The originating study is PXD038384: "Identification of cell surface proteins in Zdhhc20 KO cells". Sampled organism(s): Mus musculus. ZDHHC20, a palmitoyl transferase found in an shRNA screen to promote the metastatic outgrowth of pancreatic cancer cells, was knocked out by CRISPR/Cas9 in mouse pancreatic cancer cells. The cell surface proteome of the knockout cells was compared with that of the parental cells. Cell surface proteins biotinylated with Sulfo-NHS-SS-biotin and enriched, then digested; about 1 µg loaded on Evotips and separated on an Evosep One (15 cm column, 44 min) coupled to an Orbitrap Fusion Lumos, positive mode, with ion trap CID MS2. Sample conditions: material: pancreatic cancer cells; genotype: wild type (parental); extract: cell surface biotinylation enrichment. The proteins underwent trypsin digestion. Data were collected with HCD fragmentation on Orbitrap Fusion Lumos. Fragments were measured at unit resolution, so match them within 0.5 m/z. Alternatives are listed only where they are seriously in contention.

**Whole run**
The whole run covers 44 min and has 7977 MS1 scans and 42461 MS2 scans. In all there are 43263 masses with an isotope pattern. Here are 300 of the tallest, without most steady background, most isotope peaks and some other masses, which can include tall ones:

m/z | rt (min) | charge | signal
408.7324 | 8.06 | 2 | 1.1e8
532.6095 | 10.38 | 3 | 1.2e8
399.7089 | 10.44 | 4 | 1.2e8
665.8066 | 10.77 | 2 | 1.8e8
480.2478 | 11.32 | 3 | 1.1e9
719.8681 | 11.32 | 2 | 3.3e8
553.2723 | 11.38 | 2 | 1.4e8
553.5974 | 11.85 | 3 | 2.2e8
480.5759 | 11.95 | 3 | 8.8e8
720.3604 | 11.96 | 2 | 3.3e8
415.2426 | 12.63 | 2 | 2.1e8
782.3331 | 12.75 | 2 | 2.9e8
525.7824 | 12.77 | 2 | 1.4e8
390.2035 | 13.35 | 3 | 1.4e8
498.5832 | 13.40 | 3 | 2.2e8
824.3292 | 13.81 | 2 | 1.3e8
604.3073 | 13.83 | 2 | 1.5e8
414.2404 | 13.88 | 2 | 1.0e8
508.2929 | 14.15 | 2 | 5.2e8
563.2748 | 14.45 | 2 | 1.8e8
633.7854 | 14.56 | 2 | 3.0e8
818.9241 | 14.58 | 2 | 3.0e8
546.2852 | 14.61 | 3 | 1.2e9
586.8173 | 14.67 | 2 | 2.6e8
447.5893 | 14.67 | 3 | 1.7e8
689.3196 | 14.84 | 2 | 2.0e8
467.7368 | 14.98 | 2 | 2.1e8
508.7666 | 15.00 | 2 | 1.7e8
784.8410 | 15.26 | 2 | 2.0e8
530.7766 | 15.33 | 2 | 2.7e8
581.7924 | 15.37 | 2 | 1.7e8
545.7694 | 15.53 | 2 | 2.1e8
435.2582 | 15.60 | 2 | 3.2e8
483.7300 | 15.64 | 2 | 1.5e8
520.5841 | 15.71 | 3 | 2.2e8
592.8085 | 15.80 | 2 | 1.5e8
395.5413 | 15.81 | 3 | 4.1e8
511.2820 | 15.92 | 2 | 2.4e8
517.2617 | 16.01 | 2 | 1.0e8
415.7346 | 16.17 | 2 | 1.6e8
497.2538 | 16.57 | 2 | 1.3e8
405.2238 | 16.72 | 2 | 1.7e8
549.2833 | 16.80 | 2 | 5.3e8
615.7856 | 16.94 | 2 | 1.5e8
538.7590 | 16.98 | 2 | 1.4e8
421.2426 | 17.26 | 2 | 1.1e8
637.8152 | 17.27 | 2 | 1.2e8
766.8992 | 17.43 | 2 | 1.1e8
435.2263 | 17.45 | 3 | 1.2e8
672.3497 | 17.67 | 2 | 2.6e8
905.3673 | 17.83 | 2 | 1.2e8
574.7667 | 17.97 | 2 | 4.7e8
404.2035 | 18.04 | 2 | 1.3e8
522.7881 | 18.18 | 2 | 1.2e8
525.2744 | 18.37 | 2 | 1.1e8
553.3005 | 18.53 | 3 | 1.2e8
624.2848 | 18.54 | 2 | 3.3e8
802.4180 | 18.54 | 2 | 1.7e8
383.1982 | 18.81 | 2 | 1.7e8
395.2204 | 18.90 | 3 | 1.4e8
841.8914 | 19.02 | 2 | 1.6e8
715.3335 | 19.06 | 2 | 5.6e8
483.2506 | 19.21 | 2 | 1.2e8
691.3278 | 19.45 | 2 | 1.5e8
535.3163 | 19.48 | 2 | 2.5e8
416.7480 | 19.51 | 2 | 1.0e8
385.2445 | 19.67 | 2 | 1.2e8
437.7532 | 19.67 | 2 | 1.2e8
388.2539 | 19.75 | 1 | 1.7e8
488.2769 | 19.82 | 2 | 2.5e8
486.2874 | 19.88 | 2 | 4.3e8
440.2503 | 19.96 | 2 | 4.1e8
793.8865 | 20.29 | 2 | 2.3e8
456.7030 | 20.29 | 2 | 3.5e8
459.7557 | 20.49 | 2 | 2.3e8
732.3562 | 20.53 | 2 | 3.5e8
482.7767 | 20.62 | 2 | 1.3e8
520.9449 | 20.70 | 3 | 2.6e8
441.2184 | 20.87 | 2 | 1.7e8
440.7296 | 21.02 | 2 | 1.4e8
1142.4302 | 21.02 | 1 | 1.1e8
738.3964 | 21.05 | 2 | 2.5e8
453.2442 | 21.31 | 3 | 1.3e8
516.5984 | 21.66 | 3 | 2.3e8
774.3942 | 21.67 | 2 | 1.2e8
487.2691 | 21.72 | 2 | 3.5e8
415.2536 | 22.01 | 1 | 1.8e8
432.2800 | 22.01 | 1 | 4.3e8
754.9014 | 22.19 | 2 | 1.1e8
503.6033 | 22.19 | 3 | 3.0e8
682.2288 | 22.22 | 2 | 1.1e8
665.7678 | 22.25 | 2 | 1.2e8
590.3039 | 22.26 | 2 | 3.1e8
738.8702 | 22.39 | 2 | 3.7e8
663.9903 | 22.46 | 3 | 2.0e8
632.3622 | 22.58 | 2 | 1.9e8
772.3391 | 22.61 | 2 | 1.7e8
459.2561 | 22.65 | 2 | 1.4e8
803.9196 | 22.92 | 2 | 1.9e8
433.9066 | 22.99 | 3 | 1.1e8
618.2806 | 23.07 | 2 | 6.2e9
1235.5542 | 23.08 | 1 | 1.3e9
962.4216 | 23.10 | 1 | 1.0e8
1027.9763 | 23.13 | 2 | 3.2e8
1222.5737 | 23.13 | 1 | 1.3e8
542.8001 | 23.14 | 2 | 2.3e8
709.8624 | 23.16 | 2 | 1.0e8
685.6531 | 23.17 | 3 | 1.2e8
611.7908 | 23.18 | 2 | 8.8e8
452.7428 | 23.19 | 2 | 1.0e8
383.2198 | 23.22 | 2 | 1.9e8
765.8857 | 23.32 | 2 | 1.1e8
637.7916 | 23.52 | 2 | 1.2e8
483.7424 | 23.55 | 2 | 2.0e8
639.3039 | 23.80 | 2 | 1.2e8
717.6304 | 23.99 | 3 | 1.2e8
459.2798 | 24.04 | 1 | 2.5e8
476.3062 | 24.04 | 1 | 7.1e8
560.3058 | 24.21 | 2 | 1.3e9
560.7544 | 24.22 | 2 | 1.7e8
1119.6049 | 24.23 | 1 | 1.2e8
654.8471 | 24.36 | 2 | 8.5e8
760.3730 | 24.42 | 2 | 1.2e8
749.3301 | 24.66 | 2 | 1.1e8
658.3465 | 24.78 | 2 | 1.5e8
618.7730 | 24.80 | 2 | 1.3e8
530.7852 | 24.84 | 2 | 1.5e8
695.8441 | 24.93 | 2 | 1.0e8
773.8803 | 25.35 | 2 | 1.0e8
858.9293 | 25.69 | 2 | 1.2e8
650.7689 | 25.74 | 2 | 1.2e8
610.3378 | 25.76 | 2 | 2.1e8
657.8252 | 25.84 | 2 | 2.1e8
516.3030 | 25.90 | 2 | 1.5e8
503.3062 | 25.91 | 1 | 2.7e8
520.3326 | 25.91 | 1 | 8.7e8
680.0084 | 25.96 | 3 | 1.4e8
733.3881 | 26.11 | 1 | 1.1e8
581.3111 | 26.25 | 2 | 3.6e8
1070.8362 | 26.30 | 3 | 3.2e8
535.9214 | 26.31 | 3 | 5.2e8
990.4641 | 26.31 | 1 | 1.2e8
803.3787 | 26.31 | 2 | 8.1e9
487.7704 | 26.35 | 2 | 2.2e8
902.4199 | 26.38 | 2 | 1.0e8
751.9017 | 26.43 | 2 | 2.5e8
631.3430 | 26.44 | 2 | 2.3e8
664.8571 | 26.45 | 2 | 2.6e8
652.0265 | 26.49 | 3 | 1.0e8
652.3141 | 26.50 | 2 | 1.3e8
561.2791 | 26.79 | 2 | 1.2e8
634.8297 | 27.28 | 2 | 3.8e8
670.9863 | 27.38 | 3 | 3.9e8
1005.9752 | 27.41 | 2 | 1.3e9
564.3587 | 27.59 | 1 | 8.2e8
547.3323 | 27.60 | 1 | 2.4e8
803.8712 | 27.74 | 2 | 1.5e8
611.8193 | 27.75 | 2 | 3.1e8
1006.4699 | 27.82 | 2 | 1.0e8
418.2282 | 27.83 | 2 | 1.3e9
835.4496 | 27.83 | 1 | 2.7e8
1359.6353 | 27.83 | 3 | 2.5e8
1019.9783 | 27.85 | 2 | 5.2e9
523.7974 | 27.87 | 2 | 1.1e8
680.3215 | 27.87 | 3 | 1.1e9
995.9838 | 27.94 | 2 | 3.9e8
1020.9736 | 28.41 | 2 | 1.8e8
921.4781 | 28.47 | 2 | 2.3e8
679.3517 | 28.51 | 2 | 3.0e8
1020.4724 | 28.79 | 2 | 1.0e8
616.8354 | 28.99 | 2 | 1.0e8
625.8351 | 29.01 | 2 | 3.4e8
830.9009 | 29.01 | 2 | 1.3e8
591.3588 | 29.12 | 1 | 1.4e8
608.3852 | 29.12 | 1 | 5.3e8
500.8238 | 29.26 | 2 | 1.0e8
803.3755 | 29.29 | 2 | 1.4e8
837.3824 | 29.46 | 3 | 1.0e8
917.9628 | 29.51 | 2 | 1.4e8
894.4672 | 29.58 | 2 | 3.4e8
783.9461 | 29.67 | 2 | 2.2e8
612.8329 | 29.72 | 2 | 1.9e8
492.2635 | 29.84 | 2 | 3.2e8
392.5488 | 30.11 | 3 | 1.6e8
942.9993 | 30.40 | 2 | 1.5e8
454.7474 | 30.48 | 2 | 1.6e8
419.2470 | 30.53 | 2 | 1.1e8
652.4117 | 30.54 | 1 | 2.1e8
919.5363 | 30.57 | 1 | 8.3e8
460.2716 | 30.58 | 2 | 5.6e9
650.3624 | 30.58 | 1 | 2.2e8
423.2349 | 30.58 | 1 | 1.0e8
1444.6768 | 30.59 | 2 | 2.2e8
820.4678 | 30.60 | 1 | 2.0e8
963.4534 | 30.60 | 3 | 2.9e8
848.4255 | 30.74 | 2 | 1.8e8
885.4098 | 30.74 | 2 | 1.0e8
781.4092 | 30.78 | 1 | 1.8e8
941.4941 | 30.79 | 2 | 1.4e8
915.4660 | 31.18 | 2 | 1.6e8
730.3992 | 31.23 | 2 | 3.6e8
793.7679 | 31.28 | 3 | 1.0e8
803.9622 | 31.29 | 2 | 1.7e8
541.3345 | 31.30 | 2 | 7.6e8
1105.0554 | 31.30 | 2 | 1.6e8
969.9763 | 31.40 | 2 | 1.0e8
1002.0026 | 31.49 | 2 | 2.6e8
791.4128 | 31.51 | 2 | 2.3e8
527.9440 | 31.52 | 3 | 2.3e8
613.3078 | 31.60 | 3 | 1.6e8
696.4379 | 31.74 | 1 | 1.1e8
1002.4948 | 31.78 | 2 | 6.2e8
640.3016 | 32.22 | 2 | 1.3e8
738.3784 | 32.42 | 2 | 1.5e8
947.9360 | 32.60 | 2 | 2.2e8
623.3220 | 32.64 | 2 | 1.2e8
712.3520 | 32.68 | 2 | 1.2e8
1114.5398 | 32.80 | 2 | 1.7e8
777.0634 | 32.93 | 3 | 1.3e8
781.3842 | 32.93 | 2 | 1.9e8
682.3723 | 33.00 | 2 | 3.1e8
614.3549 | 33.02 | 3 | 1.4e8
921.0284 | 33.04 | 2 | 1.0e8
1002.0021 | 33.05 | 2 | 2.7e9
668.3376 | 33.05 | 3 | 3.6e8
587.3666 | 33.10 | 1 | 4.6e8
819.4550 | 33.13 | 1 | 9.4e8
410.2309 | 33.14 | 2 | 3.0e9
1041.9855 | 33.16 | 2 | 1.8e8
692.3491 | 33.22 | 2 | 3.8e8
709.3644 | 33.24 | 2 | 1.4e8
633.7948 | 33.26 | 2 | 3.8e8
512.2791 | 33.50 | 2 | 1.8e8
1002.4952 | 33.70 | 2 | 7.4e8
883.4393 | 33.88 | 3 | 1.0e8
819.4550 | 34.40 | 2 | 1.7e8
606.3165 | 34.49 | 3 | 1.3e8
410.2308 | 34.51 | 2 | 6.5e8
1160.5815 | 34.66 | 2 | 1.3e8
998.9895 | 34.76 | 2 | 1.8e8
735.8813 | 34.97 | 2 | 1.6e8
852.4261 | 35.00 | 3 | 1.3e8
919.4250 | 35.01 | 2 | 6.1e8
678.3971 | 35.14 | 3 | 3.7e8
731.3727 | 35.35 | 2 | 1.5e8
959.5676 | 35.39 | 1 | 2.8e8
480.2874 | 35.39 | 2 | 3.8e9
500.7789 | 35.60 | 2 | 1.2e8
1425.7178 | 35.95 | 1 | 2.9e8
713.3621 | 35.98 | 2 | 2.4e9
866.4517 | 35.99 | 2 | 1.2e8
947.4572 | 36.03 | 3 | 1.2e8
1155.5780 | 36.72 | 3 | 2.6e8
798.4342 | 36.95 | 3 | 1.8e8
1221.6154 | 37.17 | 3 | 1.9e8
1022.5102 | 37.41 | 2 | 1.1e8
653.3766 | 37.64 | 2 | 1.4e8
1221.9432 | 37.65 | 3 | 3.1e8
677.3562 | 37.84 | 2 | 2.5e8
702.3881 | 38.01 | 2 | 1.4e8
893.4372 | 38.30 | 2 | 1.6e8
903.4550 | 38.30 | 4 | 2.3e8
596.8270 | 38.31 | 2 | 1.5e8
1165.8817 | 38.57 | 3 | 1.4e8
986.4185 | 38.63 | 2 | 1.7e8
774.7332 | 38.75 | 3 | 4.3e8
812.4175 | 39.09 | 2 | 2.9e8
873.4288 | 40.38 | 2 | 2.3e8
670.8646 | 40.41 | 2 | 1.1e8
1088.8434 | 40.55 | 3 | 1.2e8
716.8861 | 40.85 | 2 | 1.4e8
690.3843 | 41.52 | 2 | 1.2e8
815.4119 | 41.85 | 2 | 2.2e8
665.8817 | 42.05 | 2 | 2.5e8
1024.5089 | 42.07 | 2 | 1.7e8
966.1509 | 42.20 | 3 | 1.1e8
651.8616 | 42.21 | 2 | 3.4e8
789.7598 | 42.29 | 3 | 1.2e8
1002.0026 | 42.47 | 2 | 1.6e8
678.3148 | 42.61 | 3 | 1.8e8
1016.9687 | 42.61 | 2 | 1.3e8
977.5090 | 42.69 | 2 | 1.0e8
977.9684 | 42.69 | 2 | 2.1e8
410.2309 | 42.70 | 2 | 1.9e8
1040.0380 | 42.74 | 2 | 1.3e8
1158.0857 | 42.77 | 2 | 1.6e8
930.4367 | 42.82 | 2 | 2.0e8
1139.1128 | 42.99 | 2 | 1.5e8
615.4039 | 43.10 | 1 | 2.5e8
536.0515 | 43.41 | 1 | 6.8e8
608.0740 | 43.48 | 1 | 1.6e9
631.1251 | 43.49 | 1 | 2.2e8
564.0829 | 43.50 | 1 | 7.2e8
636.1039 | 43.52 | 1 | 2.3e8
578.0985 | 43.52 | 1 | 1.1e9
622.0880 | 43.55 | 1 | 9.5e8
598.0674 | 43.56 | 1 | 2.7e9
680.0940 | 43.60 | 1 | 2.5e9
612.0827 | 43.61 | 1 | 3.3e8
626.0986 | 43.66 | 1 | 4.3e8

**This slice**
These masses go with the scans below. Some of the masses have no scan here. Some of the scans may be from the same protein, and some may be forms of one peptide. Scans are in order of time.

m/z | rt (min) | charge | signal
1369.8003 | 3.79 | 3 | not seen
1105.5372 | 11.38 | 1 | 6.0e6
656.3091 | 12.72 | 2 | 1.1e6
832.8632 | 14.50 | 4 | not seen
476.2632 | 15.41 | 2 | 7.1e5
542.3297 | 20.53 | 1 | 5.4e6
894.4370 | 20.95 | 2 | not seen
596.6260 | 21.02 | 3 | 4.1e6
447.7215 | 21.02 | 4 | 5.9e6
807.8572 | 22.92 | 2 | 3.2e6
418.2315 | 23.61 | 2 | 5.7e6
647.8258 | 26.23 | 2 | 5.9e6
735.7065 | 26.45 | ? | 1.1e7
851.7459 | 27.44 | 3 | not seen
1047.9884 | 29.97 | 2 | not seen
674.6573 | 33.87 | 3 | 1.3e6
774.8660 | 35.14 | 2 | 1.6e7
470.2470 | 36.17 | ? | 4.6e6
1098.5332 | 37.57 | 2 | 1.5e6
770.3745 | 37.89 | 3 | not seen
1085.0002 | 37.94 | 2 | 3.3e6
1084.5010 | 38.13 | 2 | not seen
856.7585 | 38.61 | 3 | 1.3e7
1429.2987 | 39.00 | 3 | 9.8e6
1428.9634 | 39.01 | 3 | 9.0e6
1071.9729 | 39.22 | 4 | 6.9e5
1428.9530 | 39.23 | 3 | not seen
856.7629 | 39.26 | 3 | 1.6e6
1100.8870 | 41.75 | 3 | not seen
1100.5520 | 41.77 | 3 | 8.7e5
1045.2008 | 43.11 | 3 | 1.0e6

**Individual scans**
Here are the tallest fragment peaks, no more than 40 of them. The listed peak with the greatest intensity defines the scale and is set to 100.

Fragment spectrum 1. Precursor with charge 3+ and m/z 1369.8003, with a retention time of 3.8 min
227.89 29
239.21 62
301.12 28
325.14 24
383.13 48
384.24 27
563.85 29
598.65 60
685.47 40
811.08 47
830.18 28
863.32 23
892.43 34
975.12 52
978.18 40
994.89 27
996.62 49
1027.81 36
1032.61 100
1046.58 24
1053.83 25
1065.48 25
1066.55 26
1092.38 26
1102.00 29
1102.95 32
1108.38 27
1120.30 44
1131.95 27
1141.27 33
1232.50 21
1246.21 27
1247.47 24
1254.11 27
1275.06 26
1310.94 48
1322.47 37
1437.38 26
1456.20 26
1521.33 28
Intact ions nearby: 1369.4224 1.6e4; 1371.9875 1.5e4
What it could be: unidentified

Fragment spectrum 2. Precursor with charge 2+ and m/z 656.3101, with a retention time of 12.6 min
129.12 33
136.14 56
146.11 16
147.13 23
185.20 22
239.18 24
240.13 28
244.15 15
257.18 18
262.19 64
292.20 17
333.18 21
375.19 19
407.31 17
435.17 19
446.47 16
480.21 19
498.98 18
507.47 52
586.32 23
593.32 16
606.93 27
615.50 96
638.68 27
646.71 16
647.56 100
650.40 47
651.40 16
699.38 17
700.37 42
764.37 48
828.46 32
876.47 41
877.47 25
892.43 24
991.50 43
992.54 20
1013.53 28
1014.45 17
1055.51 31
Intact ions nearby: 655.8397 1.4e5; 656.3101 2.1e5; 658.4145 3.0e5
What it could be:
* QQYQNGLM(+15.99)ASR, 99%
Annotated peaks:
* 647.56 = parent-18^2+
* 262.19 = y2
* 136.14 = immonium Y
* 764.37 = y7
* 650.40 = y6
* 1055.51 = y9
* 240.13 = b2-17
* 892.43 = y8
* 239.18 = b2-18
* 333.18 = y3
* 480.21 = y4
* 257.18 = b2
* 593.32 = y5
* 651.40 = y6 M+1
* 244.15 = y2-18

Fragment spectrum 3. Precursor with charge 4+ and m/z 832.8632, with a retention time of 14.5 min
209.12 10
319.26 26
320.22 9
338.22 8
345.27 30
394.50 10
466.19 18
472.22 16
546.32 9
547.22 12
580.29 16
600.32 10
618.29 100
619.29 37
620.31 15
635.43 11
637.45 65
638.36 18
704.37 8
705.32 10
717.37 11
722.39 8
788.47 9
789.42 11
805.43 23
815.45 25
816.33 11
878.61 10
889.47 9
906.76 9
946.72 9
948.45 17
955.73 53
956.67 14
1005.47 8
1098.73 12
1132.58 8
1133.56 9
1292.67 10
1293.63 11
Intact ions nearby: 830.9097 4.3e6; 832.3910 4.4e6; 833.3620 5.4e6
What it could be:
* HAEQNGPVDGQGDNPGSQAAEHGADTAVPSDGDK, 99%
Annotated peaks:
* 618.29 = y6
* 637.45 = y20^3+ or b6
* 955.73 = y20^2+
* 619.29 = y6 M+1
* 319.26 = y3 or b6^2+
* 815.45 = b8-18
* 805.43 = a8
* 466.19 = b4
* 948.45 = b9
* 580.29 = b5
* 1098.73 = y23^2+
* 816.33 = b8-18 M+1
* 717.37 = y7
* 635.43 = y13^2+
* 209.12 = b2
* 600.32 = y6-18
* 878.61 = y18^2+
* 1133.56 = b11
* 788.47 = y8
* 889.47 = y9
* 906.76 = y19^2+
* 338.22 = b3
* 1132.58 = y12
* 1005.47 = b10

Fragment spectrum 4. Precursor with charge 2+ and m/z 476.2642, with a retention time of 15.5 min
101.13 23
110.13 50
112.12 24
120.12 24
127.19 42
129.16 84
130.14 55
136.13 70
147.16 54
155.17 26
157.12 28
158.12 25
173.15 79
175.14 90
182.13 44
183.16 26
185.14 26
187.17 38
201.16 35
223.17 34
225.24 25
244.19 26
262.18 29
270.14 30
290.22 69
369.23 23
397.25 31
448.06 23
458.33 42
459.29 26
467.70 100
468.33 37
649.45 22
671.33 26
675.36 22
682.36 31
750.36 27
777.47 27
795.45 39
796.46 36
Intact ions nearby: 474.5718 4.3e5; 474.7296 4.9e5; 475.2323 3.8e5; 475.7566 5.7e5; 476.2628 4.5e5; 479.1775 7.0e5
What it could be:
* RLLYCQR, 95%
Annotated peaks:
* 175.14 = y1
* 129.16 = a1
* 136.13 = immonium Y
* 795.45 = y6
* 682.36 = y5
* 270.14 = b2
* 157.12 = y1-18
* 777.47 = b6
* 649.45 = b5

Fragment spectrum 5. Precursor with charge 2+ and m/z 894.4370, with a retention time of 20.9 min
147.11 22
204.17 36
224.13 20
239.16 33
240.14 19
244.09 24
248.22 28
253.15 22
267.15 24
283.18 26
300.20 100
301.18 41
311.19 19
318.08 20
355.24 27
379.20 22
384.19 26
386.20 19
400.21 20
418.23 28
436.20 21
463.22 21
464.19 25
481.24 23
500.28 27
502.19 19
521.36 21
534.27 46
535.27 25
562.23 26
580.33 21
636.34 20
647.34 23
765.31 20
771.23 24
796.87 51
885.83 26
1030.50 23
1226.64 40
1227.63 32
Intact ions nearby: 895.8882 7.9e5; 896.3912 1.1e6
What it could be:
* FYNHPVHFVFHDTK, 99%
Annotated peaks:
* 534.27 = a4
* 1226.64 = y10
* 1227.63 = y10 M+1
* 248.22 = y2
* 500.28 = y4
* 562.23 = b4
* 283.18 = a2
* 1030.50 = y8
* 647.34 = y5
* 147.11 = y1
* 311.19 = b2

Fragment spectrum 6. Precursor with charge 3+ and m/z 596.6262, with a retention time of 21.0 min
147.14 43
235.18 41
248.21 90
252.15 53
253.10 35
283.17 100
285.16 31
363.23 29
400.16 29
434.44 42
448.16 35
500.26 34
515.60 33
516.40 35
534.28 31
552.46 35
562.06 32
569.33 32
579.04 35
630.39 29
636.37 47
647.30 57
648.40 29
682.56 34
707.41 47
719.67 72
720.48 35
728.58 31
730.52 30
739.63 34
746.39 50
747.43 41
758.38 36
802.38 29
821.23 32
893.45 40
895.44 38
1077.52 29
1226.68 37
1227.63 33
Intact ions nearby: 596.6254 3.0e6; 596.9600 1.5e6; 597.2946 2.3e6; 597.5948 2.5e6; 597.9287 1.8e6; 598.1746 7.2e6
The same neutral mass as scan 5, at another charge and at about the same time. Recurring here: that scan's y1, y2, y4, y5 and y10.
What it could be:
* FYNHPVHFVFHDTK, 99%
Annotated peaks:
* 283.17 = a2
* 248.21 = y2
* 647.30 = y5
* 746.39 = y6
* 147.14 = y1
* 893.45 = y7
* 895.44 = b7
* 1226.68 = y10
* 758.38 = b6
* 448.16 = b7^2+
* 739.63 = y12^2+
* 500.26 = y4
* 682.56 = y11^2+
* 1227.63 = y10 M+1
* 515.60 = y8^2+
* 821.23 = y13^2+ or b13^2+
* 730.52 = y12-18^2+
* 630.39 = y5-17
* 363.23 = y3
* 648.40 = y5 M+1

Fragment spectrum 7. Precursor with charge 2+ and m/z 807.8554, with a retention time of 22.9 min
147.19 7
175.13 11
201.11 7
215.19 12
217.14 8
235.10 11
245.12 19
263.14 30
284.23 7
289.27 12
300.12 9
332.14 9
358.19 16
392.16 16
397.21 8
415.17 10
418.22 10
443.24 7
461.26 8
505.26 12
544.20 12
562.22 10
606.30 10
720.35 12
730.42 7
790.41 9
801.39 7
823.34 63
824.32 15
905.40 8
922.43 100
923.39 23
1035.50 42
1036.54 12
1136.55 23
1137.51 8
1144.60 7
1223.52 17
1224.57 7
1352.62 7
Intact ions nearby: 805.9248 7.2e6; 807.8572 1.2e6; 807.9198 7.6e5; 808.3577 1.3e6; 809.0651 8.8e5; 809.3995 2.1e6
What it could be:
* FDESTIVCNTSEGGR, 99%
Annotated peaks:
* 922.43 = y9
* 823.34 = y8
* 1035.50 = y10
* 263.14 = b2
* 1136.55 = y11
* 923.39 = y9 M+1
* 245.12 = b2-18
* 1223.52 = y12
* 392.16 = b3
* 824.32 = y8 M+1
* 1036.54 = y10 M+1
* 505.26 = y5
* 720.35 = y7
* 215.19 = y2-17
* 289.27 = y3
* 235.10 = a2
* 175.13 = y1
* 562.22 = b5-18
* 606.30 = y6
* 418.22 = y4
* 1137.51 = y11 M+1
* 461.26 = b4-18
* 905.40 = y9-17
* 1352.62 = y13
* 1224.57 = y12 M+1

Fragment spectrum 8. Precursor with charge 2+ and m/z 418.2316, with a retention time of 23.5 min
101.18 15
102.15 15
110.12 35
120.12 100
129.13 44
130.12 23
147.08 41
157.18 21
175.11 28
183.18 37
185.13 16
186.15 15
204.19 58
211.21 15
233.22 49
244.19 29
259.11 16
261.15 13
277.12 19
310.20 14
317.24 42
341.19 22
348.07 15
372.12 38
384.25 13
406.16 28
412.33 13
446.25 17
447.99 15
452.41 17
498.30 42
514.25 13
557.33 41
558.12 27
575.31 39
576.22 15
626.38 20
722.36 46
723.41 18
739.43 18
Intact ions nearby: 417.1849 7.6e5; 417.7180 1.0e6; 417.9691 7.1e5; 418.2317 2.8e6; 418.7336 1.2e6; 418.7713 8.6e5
What it could be:
* LFEELGK, 98%
Annotated peaks:
* 120.12 = immonium F
* 204.19 = y2
* 233.22 = a2
* 722.36 = y6
* 129.13 = y1-18
* 317.24 = y3
* 147.08 = y1
* 575.31 = y5
* 372.12 = b3-18
* 723.41 = y6 M+1
* 446.25 = y4
* 576.22 = y5 M+1
* 261.15 = b2

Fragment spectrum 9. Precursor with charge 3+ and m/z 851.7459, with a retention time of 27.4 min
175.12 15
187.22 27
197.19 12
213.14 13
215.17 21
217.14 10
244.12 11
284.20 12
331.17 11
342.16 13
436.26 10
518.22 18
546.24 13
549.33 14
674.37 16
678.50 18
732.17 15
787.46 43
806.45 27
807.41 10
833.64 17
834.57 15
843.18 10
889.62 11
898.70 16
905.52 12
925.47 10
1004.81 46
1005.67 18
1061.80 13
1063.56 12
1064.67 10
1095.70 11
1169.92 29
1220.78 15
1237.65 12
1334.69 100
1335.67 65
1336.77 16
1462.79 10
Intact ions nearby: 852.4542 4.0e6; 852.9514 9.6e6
What it could be:
* ITSEN(+0.98)PDEGFKPSSGTVQELNFR, 55%
* ITSENPDEGFKPSSGTVQELNFR via the M+1 peak, 35%
Annotated peaks, taking the likeliest candidate:
* 1334.69 = y12
* 1335.67 = y12 M+1
* 1004.81 = y18^2+
* 1169.92 = y21^2+
* 187.22 = a2
* 806.45 = y6
* 215.17 = b2
* 518.22 = a5
* 678.50 = y5
* 898.70 = y16^2+
* 1220.78 = y22^2+
* 732.17 = y13^2+
* 175.12 = y1
* 549.33 = y4
* 546.24 = b5
* 1237.65 = y11
* 197.19 = b2-18
* 1063.56 = y9
* 284.20 = b3-18
* 905.52 = y7
* 889.62 = y16-18^2+
* 1462.79 = y13
* 807.41 = y6 M+1
* 1064.67 = y9 M+1
* 436.26 = y3

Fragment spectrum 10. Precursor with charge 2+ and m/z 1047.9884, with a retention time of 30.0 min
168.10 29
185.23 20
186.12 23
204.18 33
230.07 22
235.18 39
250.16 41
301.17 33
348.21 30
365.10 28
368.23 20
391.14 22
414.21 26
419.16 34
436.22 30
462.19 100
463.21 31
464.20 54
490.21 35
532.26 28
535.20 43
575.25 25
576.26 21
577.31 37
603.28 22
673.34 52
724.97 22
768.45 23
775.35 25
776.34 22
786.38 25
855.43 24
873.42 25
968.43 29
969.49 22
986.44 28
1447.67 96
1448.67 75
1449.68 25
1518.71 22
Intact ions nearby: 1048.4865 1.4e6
What it could be:
* GGDYALAPGSQTSDLSLPDCK, 90%
Annotated peaks:
* 462.19 = y4
* 1447.67 = y14
* 1448.67 = y14 M+1
* 464.20 = b5
* 250.16 = y2
* 577.31 = b6
* 463.21 = y4 M+1
* 436.22 = a5
* 348.21 = y3-17
* 365.10 = y3
* 575.25 = y5
* 873.42 = y8-17
* 775.35 = y7
* 1518.71 = y15
* 230.07 = b3

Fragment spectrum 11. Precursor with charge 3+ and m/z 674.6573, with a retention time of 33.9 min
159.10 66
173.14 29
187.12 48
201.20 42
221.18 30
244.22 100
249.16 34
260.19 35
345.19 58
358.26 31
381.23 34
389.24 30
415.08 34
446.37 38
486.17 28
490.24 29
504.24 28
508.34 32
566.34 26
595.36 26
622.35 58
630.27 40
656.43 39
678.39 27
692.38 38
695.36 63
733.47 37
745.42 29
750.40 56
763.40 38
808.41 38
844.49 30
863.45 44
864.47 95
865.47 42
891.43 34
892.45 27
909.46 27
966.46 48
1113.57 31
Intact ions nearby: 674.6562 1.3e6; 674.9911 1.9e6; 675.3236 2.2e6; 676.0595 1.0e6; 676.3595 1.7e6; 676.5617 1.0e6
What it could be:
* WQHNEITFCIQNYTPK, 99%
Annotated peaks:
* 244.22 = y2
* 159.10 = immonium W
* 695.36 = b5
* 345.19 = y3
* 622.35 = y5
* 750.40 = y6
* 966.46 = y8
* 863.45 = y7
* 808.41 = b6
* 891.43 = b7-18
* 508.34 = y4
* 1113.57 = y9
* 490.24 = y4-18
* 173.14 = y3^2+
* 678.39 = b5-17
* 909.46 = b7
* 566.34 = b4

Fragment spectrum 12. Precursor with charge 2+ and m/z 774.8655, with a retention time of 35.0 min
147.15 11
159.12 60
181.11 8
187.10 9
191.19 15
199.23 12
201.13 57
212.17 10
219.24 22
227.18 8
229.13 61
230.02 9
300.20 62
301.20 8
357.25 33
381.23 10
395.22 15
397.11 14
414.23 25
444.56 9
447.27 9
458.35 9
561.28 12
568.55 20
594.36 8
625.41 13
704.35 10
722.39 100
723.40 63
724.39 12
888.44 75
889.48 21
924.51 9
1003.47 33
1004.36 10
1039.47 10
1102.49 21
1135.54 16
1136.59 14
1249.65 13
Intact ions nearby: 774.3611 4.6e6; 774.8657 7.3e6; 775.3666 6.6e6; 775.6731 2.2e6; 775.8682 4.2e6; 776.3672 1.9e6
What it could be:
* DLAFVDPDDCTPLK, 99%
Annotated peaks:
* 888.44 = y8
* 300.20 = b3
* 229.13 = b2
* 201.13 = a2
* 1003.47 = y9
* 357.25 = y3
* 889.48 = y8 M+1
* 1102.49 = y10
* 1249.65 = y11
* 625.41 = y11^2+
* 561.28 = y5
* 147.15 = y1
* 1004.36 = y9 M+1
* 212.17 = b2-17
* 458.35 = y4
* 447.27 = b4

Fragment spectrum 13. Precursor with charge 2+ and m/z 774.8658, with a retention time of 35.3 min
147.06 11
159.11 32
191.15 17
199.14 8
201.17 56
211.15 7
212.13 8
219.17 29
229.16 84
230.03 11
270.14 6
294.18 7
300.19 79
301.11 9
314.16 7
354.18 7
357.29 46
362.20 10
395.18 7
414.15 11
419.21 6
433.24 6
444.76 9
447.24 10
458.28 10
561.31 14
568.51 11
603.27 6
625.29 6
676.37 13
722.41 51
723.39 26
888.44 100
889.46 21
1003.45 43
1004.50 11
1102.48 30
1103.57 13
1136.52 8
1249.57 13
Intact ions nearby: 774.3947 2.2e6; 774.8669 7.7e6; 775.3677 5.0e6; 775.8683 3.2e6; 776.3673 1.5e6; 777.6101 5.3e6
Same precursor as scan 12 and at about the same time. Shared peaks include scan 12's y3, y4, y5, y8, y9, y10, y11 and y11^2+.
What it could be:
* DLAFVDPDDCTPLK, 99%
Annotated peaks:
* 888.44 = y8
* 229.16 = b2
* 300.19 = b3
* 201.17 = a2
* 357.29 = y3
* 1003.45 = y9
* 1102.48 = y10
* 889.46 = y8 M+1
* 561.31 = y5
* 676.37 = y6
* 1249.57 = y11
* 1103.57 = y10 M+1
* 1004.50 = y9 M+1
* 147.06 = y1
* 447.24 = b4
* 458.28 = y4
* 444.76 = y8^2+
* 212.13 = b2-17
* 211.15 = b2-18
* 625.29 = y11^2+
* 419.21 = a4

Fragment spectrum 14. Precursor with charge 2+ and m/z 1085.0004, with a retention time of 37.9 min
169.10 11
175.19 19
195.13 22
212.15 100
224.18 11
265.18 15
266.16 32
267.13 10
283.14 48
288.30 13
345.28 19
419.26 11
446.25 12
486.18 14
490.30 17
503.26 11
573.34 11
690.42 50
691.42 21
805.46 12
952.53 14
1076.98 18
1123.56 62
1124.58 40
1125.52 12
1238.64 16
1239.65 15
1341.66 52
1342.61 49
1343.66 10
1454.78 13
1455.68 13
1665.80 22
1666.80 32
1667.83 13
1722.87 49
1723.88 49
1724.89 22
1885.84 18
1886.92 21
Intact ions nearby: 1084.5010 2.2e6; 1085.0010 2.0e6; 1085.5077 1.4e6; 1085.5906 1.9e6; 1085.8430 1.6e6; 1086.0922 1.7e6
What it could be:
* NPAYGPNICDGNFDTVAMLR via the M+1 peak, 98%
Annotated peaks:
* 212.15 = b2
* 1123.56 = y10
* 1341.66 = y12
* 690.42 = y6
* 1722.87 = y16
* 1723.88 = y16 M+1
* 1342.61 = y12 M+1
* 283.14 = b3
* 1124.58 = y10 M+1
* 266.16 = b3-17
* 195.13 = b2-17
* 1665.80 = y15
* 691.42 = y6 M+1
* 1886.92 = y17 M+1
* 175.19 = y1
* 1885.84 = y17
* 490.30 = y4
* 1238.64 = y11
* 1239.65 = y11 M+1
* 265.18 = b3-18
* 486.18 = b5-17
* 952.53 = y8
* 288.30 = y2
* 1455.68 = y13 M+1
* 1454.78 = y13
* 446.25 = b4
* 805.46 = y7
* 419.26 = y3
* 503.26 = b5

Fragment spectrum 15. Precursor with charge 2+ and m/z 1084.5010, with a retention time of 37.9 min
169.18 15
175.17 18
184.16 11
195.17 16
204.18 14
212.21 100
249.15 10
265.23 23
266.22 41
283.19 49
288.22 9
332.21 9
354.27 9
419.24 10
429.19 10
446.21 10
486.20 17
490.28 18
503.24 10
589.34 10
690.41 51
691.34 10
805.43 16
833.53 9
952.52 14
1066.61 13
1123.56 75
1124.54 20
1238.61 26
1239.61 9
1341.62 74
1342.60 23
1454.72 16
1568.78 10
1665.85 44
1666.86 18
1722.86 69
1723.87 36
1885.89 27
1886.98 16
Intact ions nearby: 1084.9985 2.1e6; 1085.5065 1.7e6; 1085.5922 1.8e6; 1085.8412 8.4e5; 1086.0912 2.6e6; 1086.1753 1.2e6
What it could be:
* NPAYGPNICDGNFDTVAMLR, 99%
Annotated peaks:
* 212.21 = b2
* 1123.56 = y10
* 1341.62 = y12
* 1722.86 = y16
* 690.41 = y6
* 283.19 = b3
* 1665.85 = y15
* 266.22 = b3-17
* 1723.87 = y16 M+1
* 1885.89 = y17
* 1238.61 = y11
* 1342.60 = y12 M+1
* 265.23 = b3-18
* 1124.54 = y10 M+1
* 490.28 = y4
* 175.17 = y1
* 1666.86 = y15 M+1
* 486.20 = b5-17
* 195.17 = b2-17
* 805.43 = y7
* 1886.98 = y17 M+1
* 1454.72 = y13
* 952.52 = y8
* 1066.61 = y9
* 184.16 = a2
* 446.21 = b4
* 589.34 = y5
* 1568.78 = y14
* 419.24 = y3
* 691.34 = y6 M+1
* 429.19 = b4-17
* 503.24 = b5
* 833.53 = y15^2+
* 288.22 = y2
* 1239.61 = y11 M+1

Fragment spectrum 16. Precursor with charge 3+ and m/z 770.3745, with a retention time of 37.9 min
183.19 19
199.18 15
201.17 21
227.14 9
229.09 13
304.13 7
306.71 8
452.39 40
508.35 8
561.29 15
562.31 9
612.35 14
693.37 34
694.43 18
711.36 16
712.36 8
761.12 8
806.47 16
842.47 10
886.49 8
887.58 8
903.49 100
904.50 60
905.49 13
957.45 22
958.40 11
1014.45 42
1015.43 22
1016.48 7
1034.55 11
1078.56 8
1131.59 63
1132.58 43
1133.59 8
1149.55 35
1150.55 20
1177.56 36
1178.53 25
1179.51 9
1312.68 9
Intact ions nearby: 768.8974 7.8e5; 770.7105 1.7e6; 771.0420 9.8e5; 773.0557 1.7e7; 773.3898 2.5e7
What it could be:
* VRNNQVMDGYPMPIGQFWR via the M+1 peak, 99%
Annotated peaks:
* 903.49 = y7
* 1131.59 = y9
* 904.50 = y7 M+1
* 1132.58 = y9 M+1
* 1014.45 = b9
* 452.39 = y7^2+
* 1177.56 = b10
* 693.37 = y5
* 1178.53 = b10 M+1
* 957.45 = b8
* 1015.43 = b9 M+1
* 694.43 = y5 M+1
* 711.36 = b6
* 806.47 = y6
* 612.35 = b5
* 1034.55 = y8
* 958.40 = b8 M+1
* 842.47 = b7
* 712.36 = b6 M+1
* 886.49 = y7-17
* 508.35 = y3
* 306.71 = b5^2+

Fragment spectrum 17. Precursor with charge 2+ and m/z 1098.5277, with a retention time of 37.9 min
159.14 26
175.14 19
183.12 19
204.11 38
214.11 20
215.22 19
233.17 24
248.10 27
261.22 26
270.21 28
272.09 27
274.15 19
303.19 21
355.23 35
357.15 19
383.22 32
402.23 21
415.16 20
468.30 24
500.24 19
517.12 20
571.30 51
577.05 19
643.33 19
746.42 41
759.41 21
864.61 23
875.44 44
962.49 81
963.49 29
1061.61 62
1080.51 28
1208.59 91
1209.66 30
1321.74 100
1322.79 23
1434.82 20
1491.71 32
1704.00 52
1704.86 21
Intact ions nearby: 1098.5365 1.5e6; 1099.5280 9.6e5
What it could be:
* SCGMNPDGIIFVSEGSTVNLR, 99%
Annotated peaks:
* 1321.74 = y12
* 1208.59 = y11
* 962.49 = y9
* 1061.61 = y10
* 1704.00 = y16
* 875.44 = y8
* 746.42 = y7
* 1491.71 = y14
* 1209.66 = y11 M+1
* 963.49 = y9 M+1
* 270.21 = y2-18
* 248.10 = b3
* 1322.79 = y12 M+1
* 402.23 = y3
* 1704.86 = y16 M+1
* 1434.82 = y13
* 175.14 = y1

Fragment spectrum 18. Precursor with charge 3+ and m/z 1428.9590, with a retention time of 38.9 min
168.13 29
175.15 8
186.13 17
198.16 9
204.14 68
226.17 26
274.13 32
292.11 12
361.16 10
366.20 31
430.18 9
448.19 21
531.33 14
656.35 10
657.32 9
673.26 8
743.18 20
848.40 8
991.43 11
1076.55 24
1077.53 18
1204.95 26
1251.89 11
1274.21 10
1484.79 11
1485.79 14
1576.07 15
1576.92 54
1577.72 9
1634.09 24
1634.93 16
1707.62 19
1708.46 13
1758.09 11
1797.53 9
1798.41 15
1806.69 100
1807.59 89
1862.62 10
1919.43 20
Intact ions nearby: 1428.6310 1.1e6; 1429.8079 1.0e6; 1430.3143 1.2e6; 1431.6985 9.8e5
What it could be:
* MDNSPQPTFDGCATCSENFMERPELPPVDETTTLLNER, 90%
Annotated peaks:
* 1806.69 = y32^2+
* 1576.92 = y28^2+
* 1204.95 = y32^3+
* 1076.55 = y9
* 1634.09 = y29^2+
* 448.19 = b4
* 743.18 = y13^2+
* 1919.43 = y34^2+
* 1707.62 = y30^2+
* 1077.53 = y9 M+1
* 531.33 = y4
* 1758.09 = y31^2+
* 1484.79 = y13
* 361.16 = b3
* 656.35 = b6-17
* 430.18 = b4-18
* 175.15 = y1
* 673.26 = b6

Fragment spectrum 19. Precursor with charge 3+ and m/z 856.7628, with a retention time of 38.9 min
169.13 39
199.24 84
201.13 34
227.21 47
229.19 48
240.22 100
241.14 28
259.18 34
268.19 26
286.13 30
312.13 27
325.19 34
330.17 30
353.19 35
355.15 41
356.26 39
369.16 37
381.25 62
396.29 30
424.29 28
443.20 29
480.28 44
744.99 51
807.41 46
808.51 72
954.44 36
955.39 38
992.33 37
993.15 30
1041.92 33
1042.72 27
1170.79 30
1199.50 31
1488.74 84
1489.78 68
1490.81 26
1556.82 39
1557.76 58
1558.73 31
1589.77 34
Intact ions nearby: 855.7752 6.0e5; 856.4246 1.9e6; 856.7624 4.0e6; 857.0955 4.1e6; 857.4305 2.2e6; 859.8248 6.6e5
What it could be:
* IIEEAPAAIATPAVFEHMEQCAVK, 85%
* LDGTVVAAFHPSFGVDFPNSQFSK via the M+1 peak, 5%
Annotated peaks, taking the likeliest candidate:
* 1488.74 = y13
* 199.24 = a2
* 808.51 = y7
* 1489.78 = y13 M+1
* 744.99 = y13^2+
* 229.19 = y2-17
* 227.21 = b2
* 1589.77 = y14
* 330.17 = y6-18^2+

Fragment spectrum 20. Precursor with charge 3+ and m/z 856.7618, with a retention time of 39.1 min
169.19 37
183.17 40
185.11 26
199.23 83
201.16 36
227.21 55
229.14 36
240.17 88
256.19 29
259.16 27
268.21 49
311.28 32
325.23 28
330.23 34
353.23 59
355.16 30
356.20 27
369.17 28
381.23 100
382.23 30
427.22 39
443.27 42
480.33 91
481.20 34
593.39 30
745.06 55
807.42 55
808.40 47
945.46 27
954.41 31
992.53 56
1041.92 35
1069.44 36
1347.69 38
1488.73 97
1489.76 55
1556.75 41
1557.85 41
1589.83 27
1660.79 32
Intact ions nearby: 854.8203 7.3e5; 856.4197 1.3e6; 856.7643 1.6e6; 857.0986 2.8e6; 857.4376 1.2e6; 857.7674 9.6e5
The same precursor as scan 19 and at about the same time. The peaks in common include that scan's b2, y13, y13^2+ and y14.
What it could be:
* IIEEAPAAIATPAVFEHMEQCAVK, 90%
Annotated peaks:
* 1488.73 = y13
* 199.23 = a2
* 1489.76 = y13 M+1
* 227.21 = b2
* 745.06 = y13^2+
* 1347.69 = b14
* 1660.79 = y15
* 1589.83 = y14
* 945.46 = y8

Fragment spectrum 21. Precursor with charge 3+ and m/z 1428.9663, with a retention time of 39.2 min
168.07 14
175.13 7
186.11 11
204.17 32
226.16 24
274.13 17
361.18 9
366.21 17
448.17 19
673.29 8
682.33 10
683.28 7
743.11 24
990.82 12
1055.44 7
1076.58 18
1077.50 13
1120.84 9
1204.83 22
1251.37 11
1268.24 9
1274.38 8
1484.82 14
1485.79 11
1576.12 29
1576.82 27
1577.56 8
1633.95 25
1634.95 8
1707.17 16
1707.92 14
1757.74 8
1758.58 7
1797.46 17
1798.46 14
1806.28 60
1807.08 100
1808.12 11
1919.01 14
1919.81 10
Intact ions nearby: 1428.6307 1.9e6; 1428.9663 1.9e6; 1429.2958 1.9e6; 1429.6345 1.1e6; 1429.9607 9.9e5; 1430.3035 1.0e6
Same precursor as scan 18 and at about the same time. The peaks in common include that scan's b4, b6, y1, y9, y13, y13^2+, y28^2+ and y32^2+.
What it could be:
* MDNSPQPTFDGCATCSENFMERPELPPVDETTTLLNER, 90%
Annotated peaks:
* 1807.08 = y32^2+
* 1576.82 = y28^2+
* 743.11 = y13^2+
* 448.17 = b4
* 1076.58 = y9
* 1484.82 = y13
* 1077.50 = y9 M+1
* 990.82 = y17^2+
* 1251.37 = y21^2+
* 1485.79 = y13 M+1
* 1120.84 = y19^2+
* 361.18 = b3
* 673.29 = b6
* 175.13 = y1
* 1055.44 = y18^2+

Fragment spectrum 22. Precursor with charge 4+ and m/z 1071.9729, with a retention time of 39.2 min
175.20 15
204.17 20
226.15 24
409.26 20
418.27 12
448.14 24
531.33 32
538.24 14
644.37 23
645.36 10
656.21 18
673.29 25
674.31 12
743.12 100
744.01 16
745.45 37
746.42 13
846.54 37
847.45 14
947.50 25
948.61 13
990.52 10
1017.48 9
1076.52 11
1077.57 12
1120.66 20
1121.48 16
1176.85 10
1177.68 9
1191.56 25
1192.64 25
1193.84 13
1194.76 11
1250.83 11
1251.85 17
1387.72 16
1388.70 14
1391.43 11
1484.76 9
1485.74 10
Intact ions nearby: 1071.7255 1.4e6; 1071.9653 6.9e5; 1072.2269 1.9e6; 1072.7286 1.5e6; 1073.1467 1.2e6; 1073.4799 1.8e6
Same neutral mass as scan 18, at another charge and at about the same time. The peaks in common include that scan's b4, b6, y1, y4, y9, y13 and y13^2+.
What it could be:
* MDNSPQPTFDGCATCSENFMERPELPPVDETTTLLNER, 90%
Annotated peaks:
* 743.12 = y13^2+
* 846.54 = y7
* 745.45 = y6
* 531.33 = y4
* 1191.56 = y10
* 947.50 = y8
* 673.29 = b6
* 448.14 = b4
* 644.37 = y5
* 1120.66 = y19^2+
* 656.21 = b6-17
* 1387.72 = y12
* 175.20 = y1
* 847.45 = y7 M+1
* 1388.70 = y12 M+1
* 746.42 = y6 M+1
* 948.61 = y8 M+1
* 674.31 = b6 M+1
* 418.27 = y3
* 1076.52 = y9
* 645.36 = y5 M+1
* 1485.74 = y13 M+1
* 990.52 = y17^2+ or a9
* 1484.76 = y13

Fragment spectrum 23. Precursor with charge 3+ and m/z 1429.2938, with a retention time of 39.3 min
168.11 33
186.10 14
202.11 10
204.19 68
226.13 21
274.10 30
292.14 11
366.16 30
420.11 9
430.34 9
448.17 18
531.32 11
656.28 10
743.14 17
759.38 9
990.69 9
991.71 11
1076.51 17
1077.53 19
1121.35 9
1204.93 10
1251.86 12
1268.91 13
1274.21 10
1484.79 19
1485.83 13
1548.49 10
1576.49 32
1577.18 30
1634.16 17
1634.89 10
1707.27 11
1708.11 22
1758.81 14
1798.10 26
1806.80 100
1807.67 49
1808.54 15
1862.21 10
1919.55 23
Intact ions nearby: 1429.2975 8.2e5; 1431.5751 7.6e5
What it could be:
* MDNSPQPTFDGCATCSEN(+0.98)FMERPELPPVDETTTLLNER, 45%
* MDNSPQ(+0.98)PTFDGCATCSENFMERPELPPVDETTTLLNER, 5%
* other, 50%
Annotated peaks, taking the likeliest candidate:
* 1577.18 = y28^2+
* 1708.11 = y30^2+
* 1484.79 = y13
* 448.17 = b4
* 743.14 = y13^2+
* 1076.51 = y9
* 1758.81 = y31^2+
* 1485.83 = y13 M+1
* 1251.86 = y21^2+
* 531.32 = y4
* 656.28 = b6-17
* 1548.49 = b28^2+ or y27^2+
* 1634.89 = y29^2+
* 990.69 = y17^2+
* 420.11 = a4

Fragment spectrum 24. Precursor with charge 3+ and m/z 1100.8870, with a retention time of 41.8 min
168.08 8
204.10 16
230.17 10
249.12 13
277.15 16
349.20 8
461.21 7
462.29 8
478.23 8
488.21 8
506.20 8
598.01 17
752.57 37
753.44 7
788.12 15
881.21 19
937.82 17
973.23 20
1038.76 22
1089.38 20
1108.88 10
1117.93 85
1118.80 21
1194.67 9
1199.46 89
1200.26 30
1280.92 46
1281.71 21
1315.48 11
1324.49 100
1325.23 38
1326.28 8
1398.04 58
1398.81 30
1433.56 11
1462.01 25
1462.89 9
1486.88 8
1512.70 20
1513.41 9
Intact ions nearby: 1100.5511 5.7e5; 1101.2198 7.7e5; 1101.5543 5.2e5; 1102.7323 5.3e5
What it could be:
* FETGAFSYYGTMALSVAPPDRSPALPTPLSR via the M+1 peak, 99%
Annotated peaks:
* 1324.49 = y25^2+
* 1199.46 = y23^2+
* 1117.93 = y22^2+
* 1398.04 = y26^2+
* 1280.92 = y24^2+
* 752.57 = y14^2+
* 1462.01 = y28^2+
* 1038.76 = y20^2+ or y10
* 1512.70 = y29^2+
* 1089.38 = y21^2+
* 973.23 = y19^2+
* 881.21 = y17^2+
* 598.01 = y11^2+
* 937.82 = y18^2+
* 277.15 = b2
* 788.12 = y15^2+
* 249.12 = a2
* 1315.48 = b25^2+ or y25-18^2+
* 1433.56 = y27^2+
* 1108.88 = y22-18^2+
* 1194.67 = y11
* 488.21 = b5-18
* 506.20 = b5
* 478.23 = a5
* 1486.88 = y14-17

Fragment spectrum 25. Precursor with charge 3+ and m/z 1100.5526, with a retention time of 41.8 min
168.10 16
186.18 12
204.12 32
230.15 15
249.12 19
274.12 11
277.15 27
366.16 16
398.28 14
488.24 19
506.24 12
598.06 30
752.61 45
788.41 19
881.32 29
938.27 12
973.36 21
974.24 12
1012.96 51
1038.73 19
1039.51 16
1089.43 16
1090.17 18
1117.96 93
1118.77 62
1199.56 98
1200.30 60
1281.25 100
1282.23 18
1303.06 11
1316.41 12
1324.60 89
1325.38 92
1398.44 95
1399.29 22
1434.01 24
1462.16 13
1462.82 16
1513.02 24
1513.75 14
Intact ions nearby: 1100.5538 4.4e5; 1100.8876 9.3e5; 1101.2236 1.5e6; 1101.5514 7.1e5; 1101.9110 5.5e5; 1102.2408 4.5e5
What it could be:
* FETGAFSYYGTMALSVAPPDRSPALPTPLSR, 90%
Annotated peaks:
* 1199.56 = y23^2+
* 1117.96 = y22^2+
* 1324.60 = y25^2+
* 752.61 = y14^2+
* 598.06 = y11^2+
* 881.32 = y17^2+
* 277.15 = b2
* 973.36 = y19^2+
* 488.24 = b5-18
* 249.12 = a2
* 788.41 = y15^2+
* 1038.73 = y10 or y20^2+
* 1089.43 = y21^2+
* 1462.16 = y28^2+
* 506.24 = b5

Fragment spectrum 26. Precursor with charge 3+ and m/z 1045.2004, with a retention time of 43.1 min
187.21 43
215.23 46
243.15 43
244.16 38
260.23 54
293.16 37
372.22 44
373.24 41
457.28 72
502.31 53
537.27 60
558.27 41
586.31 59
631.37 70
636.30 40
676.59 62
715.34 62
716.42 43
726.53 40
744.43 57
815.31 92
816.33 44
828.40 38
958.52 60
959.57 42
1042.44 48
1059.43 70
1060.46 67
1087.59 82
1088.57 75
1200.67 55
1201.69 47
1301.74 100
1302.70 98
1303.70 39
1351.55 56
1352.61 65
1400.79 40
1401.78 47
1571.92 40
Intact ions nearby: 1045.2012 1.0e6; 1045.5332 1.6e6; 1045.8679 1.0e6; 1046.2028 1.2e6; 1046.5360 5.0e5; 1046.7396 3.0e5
What it could be:
* VNNEGEGDPFYEVLGLVTLEDVIEEIIK, 85%
* VNNEGEGDPFYEVLGIVTLEDVIEEIIK, 10%
Annotated peaks, taking the likeliest candidate:
* 1301.74 = y11
* 1302.70 = y11 M+1
* 815.31 = b8
* 1087.59 = y9
* 457.28 = b4
* 1059.43 = b10
* 631.37 = y5
* 958.52 = y8
* 744.43 = y6
* 1351.55 = b12
* 1200.67 = y10
* 260.23 = y2
* 502.31 = y4
* 1042.44 = b10-17
* 1201.69 = y10 M+1
* 816.33 = b8 M+1
* 187.21 = y3^2+
* 959.57 = y8 M+1
* 373.24 = y3
* 1400.79 = y12

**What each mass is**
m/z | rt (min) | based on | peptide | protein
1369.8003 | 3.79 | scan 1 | unlabelled | -
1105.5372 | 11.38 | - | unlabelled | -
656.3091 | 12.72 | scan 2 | QQYQNGLM(+15.99)ASR | Cnnm4
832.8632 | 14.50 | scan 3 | HAEQNGPVDGQGDNPGSQAAEHGADTAVPSDGDK | Hspa4
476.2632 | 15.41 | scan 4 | RLLYCQR | Mmp14
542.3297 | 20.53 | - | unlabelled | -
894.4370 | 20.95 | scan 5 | FYNHPVHFVFHDTK | Cnnm4
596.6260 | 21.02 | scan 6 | FYNHPVHFVFHDTK | Cnnm4
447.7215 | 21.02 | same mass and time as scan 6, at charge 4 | FYNHPVHFVFHDTK | Cnnm4
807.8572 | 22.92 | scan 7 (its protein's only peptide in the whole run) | FDESTIVCNTSEGGR | Lgals2 (rests on one peptide)
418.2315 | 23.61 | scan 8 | LFEELGK | Hspa4 (or a close relative)
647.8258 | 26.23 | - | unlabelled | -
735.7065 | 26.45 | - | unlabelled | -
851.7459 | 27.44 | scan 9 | ITSEN(+0.98)PDEGFKPSSGTVQELNFR (uncertain) | Acaca (or a close relative)
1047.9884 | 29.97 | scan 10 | GGDYALAPGSQTSDLSLPDCK | H2-K1
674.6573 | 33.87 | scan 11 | WQHNEITFCIQNYTPK | Mmp14
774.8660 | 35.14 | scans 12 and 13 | DLAFVDPDDCTPLK | Cnnm4 (or a close relative)
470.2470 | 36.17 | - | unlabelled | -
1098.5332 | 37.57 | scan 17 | SCGMNPDGIIFVSEGSTVNLR | Cnnm4
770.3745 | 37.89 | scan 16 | VRNNQVMDGYPMPIGQFWR via the M+1 peak | Mmp14
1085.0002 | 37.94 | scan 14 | NPAYGPNICDGNFDTVAMLR via the M+1 peak | Mmp14
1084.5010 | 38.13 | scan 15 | NPAYGPNICDGNFDTVAMLR | Mmp14
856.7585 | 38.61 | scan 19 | IIEEAPAAIATPAVFEHMEQCAVK | Acaca
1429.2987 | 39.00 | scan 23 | MDNSPQPTFDGCATCSEN(+0.98)FMERPELPPVDETTTLLNER (only a guess) | Cnnm4, if the peptide is right
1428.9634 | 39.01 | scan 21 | MDNSPQPTFDGCATCSENFMERPELPPVDETTTLLNER | Cnnm4
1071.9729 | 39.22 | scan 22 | MDNSPQPTFDGCATCSENFMERPELPPVDETTTLLNER | Cnnm4
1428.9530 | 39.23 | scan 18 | MDNSPQPTFDGCATCSENFMERPELPPVDETTTLLNER | Cnnm4
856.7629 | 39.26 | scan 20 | IIEEAPAAIATPAVFEHMEQCAVK | Acaca
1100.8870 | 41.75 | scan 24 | FETGAFSYYGTMALSVAPPDRSPALPTPLSR via the M+1 peak | Cnnm4
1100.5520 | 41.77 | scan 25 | FETGAFSYYGTMALSVAPPDRSPALPTPLSR | Cnnm4
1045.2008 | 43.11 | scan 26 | VNNEGEGDPFYEVLGLVTLEDVIEEIIK | Cnnm4 (or a close relative)

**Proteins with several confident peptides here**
- Scans 2, 5, 6, 12, 13, 17, 18, 21, 22, 24, 25 and 26: 7 peptides of Metal transporter CNNM4 (Cnnm4, Q69ZF7). These scans cover residues 54-74, 423-436, 441-454, 475-502, 628-658 and 710-758 of its 771 residues. 2 of the peptides could also come from a close relative. Scan 23 may belong here too.
- Scans 3 and 8: 2 peptides of Heat shock 70 kDa protein 4 (Hspa4, Q61316). These scans cover residues 699-705 and 800-833 of its 841 residues. 1 of the peptides could also come from a close relative.
- Scans 4, 11, 14, 15 and 16: 4 peptides of Matrix metalloproteinase-14 (Mmp14, P53690). These scans cover residues 119-134, 311-330, 344-362 and 570-576 of its 582 residues.
- Scans 9, 19 and 20: 2 peptides of Acetyl-CoA carboxylase 1 (Acaca, Q5SWU9). These scans cover residues 386-409 and 509-531 of its 2345 residues. 1 of the peptides could also come from a close relative.